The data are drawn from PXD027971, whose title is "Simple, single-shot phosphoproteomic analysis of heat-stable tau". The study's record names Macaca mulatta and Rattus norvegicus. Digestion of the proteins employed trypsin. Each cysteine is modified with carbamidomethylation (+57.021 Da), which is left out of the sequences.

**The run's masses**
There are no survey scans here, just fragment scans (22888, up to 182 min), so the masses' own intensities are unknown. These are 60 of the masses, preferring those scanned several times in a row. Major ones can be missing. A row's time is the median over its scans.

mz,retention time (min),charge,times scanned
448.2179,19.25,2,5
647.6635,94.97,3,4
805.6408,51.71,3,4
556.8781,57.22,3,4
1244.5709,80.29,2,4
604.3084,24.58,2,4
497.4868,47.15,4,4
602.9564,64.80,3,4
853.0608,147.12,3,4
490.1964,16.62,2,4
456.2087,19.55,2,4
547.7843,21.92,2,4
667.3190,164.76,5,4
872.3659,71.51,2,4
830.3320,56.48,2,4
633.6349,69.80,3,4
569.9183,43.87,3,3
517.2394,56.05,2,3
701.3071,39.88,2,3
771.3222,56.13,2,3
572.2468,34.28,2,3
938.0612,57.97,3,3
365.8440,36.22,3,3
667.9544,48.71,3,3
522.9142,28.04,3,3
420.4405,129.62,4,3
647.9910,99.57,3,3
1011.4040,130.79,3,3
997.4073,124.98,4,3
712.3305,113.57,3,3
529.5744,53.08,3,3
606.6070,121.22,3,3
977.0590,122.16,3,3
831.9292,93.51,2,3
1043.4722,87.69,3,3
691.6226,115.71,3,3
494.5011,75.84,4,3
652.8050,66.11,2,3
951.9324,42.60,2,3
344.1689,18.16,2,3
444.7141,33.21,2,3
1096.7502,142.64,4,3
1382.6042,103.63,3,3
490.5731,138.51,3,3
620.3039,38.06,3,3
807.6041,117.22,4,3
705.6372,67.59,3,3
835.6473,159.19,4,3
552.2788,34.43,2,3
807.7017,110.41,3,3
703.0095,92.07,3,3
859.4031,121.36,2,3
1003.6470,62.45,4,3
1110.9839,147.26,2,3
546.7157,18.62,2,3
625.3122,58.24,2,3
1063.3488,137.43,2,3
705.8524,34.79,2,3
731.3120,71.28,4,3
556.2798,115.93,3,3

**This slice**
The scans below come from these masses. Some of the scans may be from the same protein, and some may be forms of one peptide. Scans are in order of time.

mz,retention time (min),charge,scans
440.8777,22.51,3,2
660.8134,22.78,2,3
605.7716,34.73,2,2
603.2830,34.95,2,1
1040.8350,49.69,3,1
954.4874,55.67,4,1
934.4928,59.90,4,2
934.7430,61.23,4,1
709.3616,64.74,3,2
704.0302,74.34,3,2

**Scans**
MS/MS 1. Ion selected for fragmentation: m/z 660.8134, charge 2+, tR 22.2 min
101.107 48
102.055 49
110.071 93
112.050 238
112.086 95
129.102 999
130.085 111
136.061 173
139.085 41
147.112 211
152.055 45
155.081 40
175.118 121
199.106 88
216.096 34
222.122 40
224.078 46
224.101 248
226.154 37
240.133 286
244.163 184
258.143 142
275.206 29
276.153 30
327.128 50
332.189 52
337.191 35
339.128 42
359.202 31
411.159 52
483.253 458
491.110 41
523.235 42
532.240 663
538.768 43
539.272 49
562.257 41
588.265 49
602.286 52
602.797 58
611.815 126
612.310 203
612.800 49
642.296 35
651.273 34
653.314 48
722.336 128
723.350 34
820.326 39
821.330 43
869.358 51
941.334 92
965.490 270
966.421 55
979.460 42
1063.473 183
Explained peaks:
ion	m/z
y1 +K	147.112
y2 +P	244.163
y3 +S(ph)	411.159
y8	966.421
y9 +P	1063.473
y9^2	532.240
b2 +KE	258.143
y1-18	129.102
y1-17	130.085
y2-18	226.154
y9-98	965.490
y9-98^2	483.253
y9-18^2	523.235
b2-18	240.133
b10-98^2	538.768
a1	101.107
prec-98^2	611.815
immonium E	102.055
b10-98^2 iso1	539.272
Suggested sequence: KEPPSKQDS(ph)PK (confidence 98%)

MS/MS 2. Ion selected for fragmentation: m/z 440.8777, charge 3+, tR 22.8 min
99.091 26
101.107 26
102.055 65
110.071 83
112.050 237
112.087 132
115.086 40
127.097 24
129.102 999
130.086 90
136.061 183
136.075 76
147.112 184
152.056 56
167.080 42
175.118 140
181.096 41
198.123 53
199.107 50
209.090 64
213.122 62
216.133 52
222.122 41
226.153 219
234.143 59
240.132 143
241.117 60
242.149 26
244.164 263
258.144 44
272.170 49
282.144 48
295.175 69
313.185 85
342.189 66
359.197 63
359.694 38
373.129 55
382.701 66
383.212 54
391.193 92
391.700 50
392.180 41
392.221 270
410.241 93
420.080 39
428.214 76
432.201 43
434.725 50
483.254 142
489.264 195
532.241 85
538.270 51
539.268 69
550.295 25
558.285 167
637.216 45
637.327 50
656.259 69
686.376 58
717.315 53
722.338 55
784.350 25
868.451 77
The same neutral mass as scan 1, in a different charge state. Shared peaks include scan 1's b2, y1, y2 and y9^2.
Explained peaks:
ion	m/z
y1 +K	147.112
y2 +P	244.164
y9^2	532.241
b2 +KE	258.144
y1-18	129.102
y1-17	130.086
y2-18	226.153
y3-98	313.185
y4-98	428.214
y5-17	637.216
y8-98	868.451
y8-98^2	434.725
y9-98^2	483.254
b2-18	240.132
b2-17	241.117
a1	101.107
internal-PPS	282.144
internal-PPSK	410.241
immonium E	102.055
Suggested sequence: KEPPSKQDS(ph)PK (confidence 99%)

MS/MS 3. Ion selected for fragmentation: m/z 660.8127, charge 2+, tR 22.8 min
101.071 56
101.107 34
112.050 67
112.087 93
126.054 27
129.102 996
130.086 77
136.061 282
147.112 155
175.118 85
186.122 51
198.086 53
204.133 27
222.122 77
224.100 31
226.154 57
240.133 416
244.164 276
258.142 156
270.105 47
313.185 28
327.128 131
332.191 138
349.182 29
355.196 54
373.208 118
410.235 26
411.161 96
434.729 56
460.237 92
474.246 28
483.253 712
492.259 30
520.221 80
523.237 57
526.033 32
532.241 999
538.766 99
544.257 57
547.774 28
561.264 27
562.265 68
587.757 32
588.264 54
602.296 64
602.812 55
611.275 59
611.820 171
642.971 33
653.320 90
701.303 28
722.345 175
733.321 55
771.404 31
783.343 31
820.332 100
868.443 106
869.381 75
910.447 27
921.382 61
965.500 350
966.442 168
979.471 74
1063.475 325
The same neutral mass as scan 2, at another charge and at about the same time. Shared peaks include scan 2's b2, y1, y2 and y9^2.
Explained peaks:
ion	m/z
y1 +K	147.112
y2 +P	244.164
y3 +S(ph)	411.161
y9	1063.475
y9^2	532.241
b2 +KE	258.142
b3 +P	355.196
b10^2	587.757
y1-18	129.102
y1-17	130.086
y2-18	226.154
y3-98	313.185
y8-98	868.443
y8-98^2	434.729
y9-98	965.500
y9-98^2	483.253
y9-18^2	523.237
y10-98^2	547.774
b2-18	240.133
b9-98	979.471
b10-98^2	538.766
a1	101.107
prec-98^2	611.820
internal-PPSK	410.235
internal-PPSKQD	653.320
immonium Q	101.071
Suggested sequence: KEPPSKQDS(ph)PK (confidence 98%)

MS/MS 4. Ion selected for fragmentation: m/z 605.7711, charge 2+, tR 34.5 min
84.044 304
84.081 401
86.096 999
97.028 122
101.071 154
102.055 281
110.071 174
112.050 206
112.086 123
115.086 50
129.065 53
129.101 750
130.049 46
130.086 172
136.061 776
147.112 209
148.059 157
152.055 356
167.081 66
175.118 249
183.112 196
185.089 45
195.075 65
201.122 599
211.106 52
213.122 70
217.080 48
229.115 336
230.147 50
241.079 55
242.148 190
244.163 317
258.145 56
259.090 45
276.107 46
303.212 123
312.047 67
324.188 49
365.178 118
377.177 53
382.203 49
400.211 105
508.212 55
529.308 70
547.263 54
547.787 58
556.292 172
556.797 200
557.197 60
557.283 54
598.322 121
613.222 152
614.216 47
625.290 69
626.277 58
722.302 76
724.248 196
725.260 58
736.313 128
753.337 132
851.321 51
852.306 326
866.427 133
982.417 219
Explained peaks:
ion	m/z
y1 +K	147.112
y2 +P	244.163
y5 +DSS(ph)	613.222
y8 +IQQ	982.417
b2 +EV	229.115
b5 +IQQ	598.322
y1-18	129.101
y1-17	130.086
y4-98	400.211
y6-17	724.248
y7-18	851.321
y7-17	852.306
b2-18	211.106
b3-18	324.188
a1	102.055
a2	201.122
immonium E-18	84.044
immonium K-17	84.081
immonium L/I	86.096
immonium Q	101.071
Suggested sequence: EVIQQDSS(ph)PK (confidence 60%); else EVIQQDS(ph)SPK (confidence 30%)
Localization is not certain.

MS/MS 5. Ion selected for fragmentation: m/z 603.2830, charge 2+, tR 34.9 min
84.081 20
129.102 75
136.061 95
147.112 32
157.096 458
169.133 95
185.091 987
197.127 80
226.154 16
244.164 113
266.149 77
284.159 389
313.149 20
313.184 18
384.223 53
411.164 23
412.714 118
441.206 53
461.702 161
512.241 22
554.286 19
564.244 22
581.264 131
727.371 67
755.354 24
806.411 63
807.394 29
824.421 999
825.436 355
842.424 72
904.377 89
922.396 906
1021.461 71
Explained peaks:
ion	m/z
y1 +K	147.112
y2 +P	244.164
y3 +S(ph)	411.164
y8	922.396
y8^2	461.702
y9 +V	1021.461
b2 +SP	185.091
b3 +V	284.159
y1-18	129.102
y2-18	226.154
y3-98	313.184
y4-98	384.223
y7-98	727.371
y8-98	824.421
y8-98^2	412.714
b3-18	266.149
a2	157.096
prec-98^2	554.286
internal-PV-28	169.133
internal-PV	197.127
internal-PSQ	313.149
internal-PSQQ	441.206
internal-PSQQA	512.241
immonium K-17	84.081
Suggested sequence: SPVPSQQAS(ph)PK (confidence 99%)

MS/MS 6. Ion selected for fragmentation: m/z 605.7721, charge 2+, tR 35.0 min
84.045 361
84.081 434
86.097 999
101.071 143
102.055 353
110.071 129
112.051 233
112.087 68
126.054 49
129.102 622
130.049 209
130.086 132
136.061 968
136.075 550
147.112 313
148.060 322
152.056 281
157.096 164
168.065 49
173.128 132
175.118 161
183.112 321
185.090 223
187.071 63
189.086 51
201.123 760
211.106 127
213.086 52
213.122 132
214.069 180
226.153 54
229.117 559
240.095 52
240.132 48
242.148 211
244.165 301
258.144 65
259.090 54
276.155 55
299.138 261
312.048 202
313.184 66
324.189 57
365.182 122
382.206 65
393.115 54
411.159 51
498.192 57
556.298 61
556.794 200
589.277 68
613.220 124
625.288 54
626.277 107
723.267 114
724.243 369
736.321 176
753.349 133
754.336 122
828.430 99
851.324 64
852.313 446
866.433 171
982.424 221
Explained peaks:
ion	m/z
y1 +K	147.112
y2 +P	244.165
y3 +S(ph)	411.159
y4 +S	498.192
y5 +D	613.220
y8 +IQQ	982.424
b2 +EV	229.117
y1-18	129.102
y1-17	130.086
y2-18	226.153
y3-98	313.184
y6-18	723.267
y6-17	724.243
y7-18	851.324
y7-17	852.313
b2-18	211.106
b3-18	324.189
a1	102.055
a2	201.123
immonium E-18	84.045
immonium K-17	84.081
immonium L/I	86.097
immonium Q	101.071
Suggested sequence: EVIQQDSS(ph)PK (confidence 98%)

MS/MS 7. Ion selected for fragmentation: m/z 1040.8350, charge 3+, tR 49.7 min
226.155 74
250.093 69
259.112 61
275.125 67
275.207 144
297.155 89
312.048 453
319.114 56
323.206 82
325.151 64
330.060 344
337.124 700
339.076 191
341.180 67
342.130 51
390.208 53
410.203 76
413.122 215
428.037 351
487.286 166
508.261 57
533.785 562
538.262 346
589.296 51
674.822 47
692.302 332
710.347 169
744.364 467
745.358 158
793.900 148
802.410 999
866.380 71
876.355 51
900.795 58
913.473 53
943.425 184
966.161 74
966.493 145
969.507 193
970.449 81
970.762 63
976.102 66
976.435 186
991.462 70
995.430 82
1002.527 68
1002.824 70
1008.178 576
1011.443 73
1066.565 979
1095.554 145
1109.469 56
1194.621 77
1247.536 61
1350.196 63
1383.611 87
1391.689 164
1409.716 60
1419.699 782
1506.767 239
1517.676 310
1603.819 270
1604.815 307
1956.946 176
Explained peaks:
ion	m/z
y3 +QSR	390.208
y6 +PQE	744.364
y8 +PK	969.507
y9 +P	1066.565
y9^2	533.785
y10 +Q	1194.621
y12 +SQ	1409.716
y13 +P	1506.767
y14 +P	1603.819
y14^2	802.410
y28^3	966.161
b13	1247.536
b16 +QAA	1517.676
y10-17^2	589.296
y12-18	1391.689
y14-17^2	793.900
b4-98	325.151
b16-98	1419.699
b16-98^2	710.347
b21-98	1956.946
prec-98^3	1008.178
internal-PK	226.155
internal-PPK	323.206
internal-PPSQ	410.203
internal-PPSQQ	538.262
y28^3 iso1	966.493
y14 iso1	1604.815
Suggested sequence: GS(ph)PTPSGTRPTAGQAAPPSQQPPKPQEQSR (confidence 40%); else GSPT(ph)PSGTRPTAGQAAPPSQQPPKPQEQSR (confidence 35%); else GSPTPS(ph)GTRPTAGQAAPPSQQPPKPQEQSR (confidence 10%)
Localization is not certain.

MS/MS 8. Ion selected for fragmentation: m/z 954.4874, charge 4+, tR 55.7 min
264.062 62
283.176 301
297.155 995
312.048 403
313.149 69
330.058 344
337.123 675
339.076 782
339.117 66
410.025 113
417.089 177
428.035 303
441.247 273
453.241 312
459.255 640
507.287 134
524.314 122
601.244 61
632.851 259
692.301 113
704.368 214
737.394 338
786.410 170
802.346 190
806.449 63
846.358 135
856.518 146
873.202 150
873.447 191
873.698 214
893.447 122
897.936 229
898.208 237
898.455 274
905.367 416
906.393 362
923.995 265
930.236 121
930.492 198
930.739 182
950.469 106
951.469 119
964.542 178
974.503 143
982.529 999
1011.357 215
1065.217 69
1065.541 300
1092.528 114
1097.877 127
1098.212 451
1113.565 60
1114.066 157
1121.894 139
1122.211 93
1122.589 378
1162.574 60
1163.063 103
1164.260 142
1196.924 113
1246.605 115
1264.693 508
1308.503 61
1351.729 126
Explained peaks:
ion	m/z
y5	459.255
y8 +AQQ	786.410
y10 +PV	982.529
y13 +PGK	1264.693
y13^2	632.851
y14 +S	1351.729
y19^2	923.995
y20^2 +T	974.503
y23^2 +PAQ	1122.589
y32^3	1065.541
y33^3 +P	1097.877
y35^3 +QA	1164.260
b5	524.314
b10	964.542
y5-18	441.247
y23-18^2	1113.565
y23-17^2	1114.066
b5-17	507.287
b15-98^2	737.394
internal-GKP	283.176
internal-PQA	297.155
internal-PSQ	313.149
y33^3 iso1	1098.212
Suggested sequence: VKPQAPGTGKPSQQS(ph)PAQTPAQQASPGKPVAQQPGSAK (confidence 70%); else VKPQAPGTGKPS(ph)QQSPAQTPAQQASPGKPVAQQPGSAK (confidence 20%)
Localization is not certain.

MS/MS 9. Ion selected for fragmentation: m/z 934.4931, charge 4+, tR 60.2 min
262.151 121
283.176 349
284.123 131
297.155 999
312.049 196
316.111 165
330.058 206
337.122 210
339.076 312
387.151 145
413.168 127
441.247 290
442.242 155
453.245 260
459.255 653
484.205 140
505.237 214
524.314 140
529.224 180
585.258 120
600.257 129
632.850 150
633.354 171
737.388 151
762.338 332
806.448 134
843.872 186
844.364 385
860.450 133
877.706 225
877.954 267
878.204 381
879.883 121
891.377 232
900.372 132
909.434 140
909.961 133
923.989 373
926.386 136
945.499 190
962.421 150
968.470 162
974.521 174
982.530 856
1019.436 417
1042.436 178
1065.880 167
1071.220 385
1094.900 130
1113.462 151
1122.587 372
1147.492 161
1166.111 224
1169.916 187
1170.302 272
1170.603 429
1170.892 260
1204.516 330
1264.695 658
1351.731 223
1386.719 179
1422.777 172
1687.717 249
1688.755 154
Explained peaks:
ion	m/z
y5	459.255
y10	982.530
y13 +PGK	1264.695
y13^2	632.850
y14 +S	1351.731
y15 +A	1422.777
y19^2	923.989
y20^2 +T	974.521
y23^2 +PAQ	1122.587
y24^2 +S	1166.111
y33^3	1071.220
y34^3 +A	1094.900
y36^3 +PQ	1169.916
y36^4	877.706
b5	524.314
y5-18	441.247
b15-18^2	737.388
internal-GKP	283.176
internal-PQA	297.155
y13^2 iso1	633.354
y36^4 iso1	877.954
y36^4 iso2	878.204
Suggested sequence: VKPQAPGTGKPSQQSPAQTPAQQASPGKPVAQQPGSAK (confidence 90%)

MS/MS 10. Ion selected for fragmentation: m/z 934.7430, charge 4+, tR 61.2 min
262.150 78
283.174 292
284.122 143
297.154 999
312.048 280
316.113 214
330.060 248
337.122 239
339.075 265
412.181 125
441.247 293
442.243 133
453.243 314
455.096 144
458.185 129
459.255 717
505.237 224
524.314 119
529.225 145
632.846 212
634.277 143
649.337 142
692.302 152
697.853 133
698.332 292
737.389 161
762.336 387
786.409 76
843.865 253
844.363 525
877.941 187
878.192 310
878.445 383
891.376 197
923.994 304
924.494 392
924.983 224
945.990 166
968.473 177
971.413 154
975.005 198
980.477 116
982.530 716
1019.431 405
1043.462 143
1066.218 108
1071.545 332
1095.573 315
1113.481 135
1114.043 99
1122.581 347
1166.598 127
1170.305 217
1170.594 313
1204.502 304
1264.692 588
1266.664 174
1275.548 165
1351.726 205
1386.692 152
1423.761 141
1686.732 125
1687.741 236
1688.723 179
Explained peaks:
ion	m/z
y5	459.255
y8 +AQQ	786.409
y10 +PV	982.530
y13 +PGK	1264.692
y13^2	632.846
y14 +S	1351.726
y20^2	975.005
y24^2	1166.598
y28^2	1386.692
y33^3	1071.545
b5	524.314
y5-18	441.247
b15-18^2	737.389
internal-GKP	283.174
internal-PQA	297.154
Suggested sequence: VKPQAPGTGKPSQQSPAQTPAQ(deam)QASPGKPVAQQPGSAK (confidence 30%); else VKPQAPGTGKPSQQSPAQTPAQQ(deam)ASPGKPVAQQPGSAK (confidence 25%); else VKPQAPGTGKPSQQSPAQTPAQQASPGKPVAQQPGSAK with an M+1 precursor (confidence 20%); else VKPQAPGTGKPSQQ(deam)SPAQTPAQQASPGKPVAQQPGSAK (confidence 5%)

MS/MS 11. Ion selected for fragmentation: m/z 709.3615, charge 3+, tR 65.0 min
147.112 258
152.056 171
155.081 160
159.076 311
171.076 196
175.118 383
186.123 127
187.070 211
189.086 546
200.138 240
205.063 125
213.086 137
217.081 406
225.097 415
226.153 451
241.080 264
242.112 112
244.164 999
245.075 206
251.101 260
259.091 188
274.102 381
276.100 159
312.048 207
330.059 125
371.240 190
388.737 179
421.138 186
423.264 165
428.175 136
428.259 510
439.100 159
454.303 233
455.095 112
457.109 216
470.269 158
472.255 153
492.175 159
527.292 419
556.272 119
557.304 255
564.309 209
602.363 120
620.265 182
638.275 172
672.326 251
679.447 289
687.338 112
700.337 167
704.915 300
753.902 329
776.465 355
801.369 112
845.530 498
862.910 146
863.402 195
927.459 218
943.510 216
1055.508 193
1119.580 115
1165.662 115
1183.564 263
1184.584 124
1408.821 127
Explained peaks:
ion	m/z
y1 +K	147.112
y2 +P	244.164
y4 +PI	454.303
y6 +PK	679.447
y8 +PS(ph)	943.510
y8^2	472.255
y13^2	753.902
b2 +SE	217.081
b3 +G	274.102
b4 +M(ox)	421.138
b5 +A	492.175
b6 +K	620.265
b9 +PPL	927.459
b10 +Q	1055.508
b11 +Q	1183.564
y2-18	226.153
y8-98	845.530
y8-98^2	423.264
y13-98	1408.821
y13-98^2	704.915
b5-64	428.175
b6-64	556.272
b11-64	1119.580
a2	189.086
internal-EG-28	159.076
internal-EG	187.070
internal-AK	200.138
internal-GM(ox)	205.063
internal-GM(ox)A	276.100
internal-PPLQQ	564.309
internal-PS(ph)PKPI	700.337
Suggested sequence: SEGM(ox)AKPPLQQPS(ph)PKPIPK (confidence 99%)

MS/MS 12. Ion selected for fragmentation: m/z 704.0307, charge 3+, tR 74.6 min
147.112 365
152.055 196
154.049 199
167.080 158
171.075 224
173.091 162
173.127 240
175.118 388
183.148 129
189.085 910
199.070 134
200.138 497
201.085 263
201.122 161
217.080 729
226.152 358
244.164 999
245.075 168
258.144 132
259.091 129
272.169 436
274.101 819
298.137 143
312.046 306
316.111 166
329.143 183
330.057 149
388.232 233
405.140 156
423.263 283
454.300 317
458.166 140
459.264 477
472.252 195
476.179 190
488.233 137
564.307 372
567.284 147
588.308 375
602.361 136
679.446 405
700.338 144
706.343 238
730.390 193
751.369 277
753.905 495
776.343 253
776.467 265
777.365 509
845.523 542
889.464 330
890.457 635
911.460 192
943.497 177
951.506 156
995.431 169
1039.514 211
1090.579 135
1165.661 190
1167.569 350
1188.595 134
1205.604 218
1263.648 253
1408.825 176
Against scan 11, the neutral mass is about 15.99 Da lighter. Shared peaks include that scan's b3, y1, y2, y4, y6, y8, y8^2 and y13^2. Shifted by that mass: that scan's b4 to 405.140, b5 to 476.179, b9 to 911.460, b10 to 1039.514, b11 to 1167.569.
Explained peaks:
ion	m/z
y1 +K	147.112
y2 +P	244.164
y4 +PI	454.300
y6 +PK	679.446
y8 +PS(ph)	943.497
y8^2	472.252
y13^2	753.905
b2 +SE	217.080
b3 +G	274.101
b4 +M	405.140
b5 +A	476.179
b9	911.460
b10 +Q	1039.514
b11 +Q	1167.569
y2-18	226.152
y8-98	845.523
y8-98^2	423.263
y13-98	1408.825
b2-18	199.070
b5-18	458.166
a2	189.085
internal-AK	200.138
internal-PPLQQ	564.307
internal-PS(ph)PKPI	700.338
Suggested sequence: SEGMAKPPLQQPS(ph)PKPIPK (confidence 99%)

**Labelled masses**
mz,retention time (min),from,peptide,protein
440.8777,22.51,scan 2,KEPPSKQDS(ph)PK,Pclo
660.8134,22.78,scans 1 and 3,KEPPSKQDS(ph)PK,Pclo
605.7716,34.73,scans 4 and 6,EVIQQDSS(ph)PK,Pclo
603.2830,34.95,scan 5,SPVPSQQAS(ph)PK,Pclo
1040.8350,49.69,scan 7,GS(ph)PTPSGTRPTAGQAAPPSQQPPKPQEQSR (only a guess),"Pclo, if the peptide is right"
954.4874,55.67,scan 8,VKPQAPGTGKPSQQS(ph)PAQTPAQQASPGKPVAQQPGSAK (site uncertain),Pclo
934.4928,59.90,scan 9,VKPQAPGTGKPSQQSPAQTPAQQASPGKPVAQQPGSAK,Pclo
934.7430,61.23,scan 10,VKPQAPGTGKPSQQSPAQTPAQ(deam)QASPGKPVAQQPGSAK (only a guess),"Pclo, if the peptide is right"
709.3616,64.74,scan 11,SEGM(ox)AKPPLQQPS(ph)PKPIPK,Pclo
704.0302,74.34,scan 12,SEGMAKPPLQQPS(ph)PKPIPK,Pclo

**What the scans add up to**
- Scans 1, 2, 3, 4, 5, 6, 8, 9, 11 and 12: 5 peptides of Protein piccolo (Pclo, Q9JKS6, Rattus norvegicus). These scans cover residues 199-217, 224-233, 243-280 and 609-630 of its 5085 residues. Scans 7 and 10 may belong here too.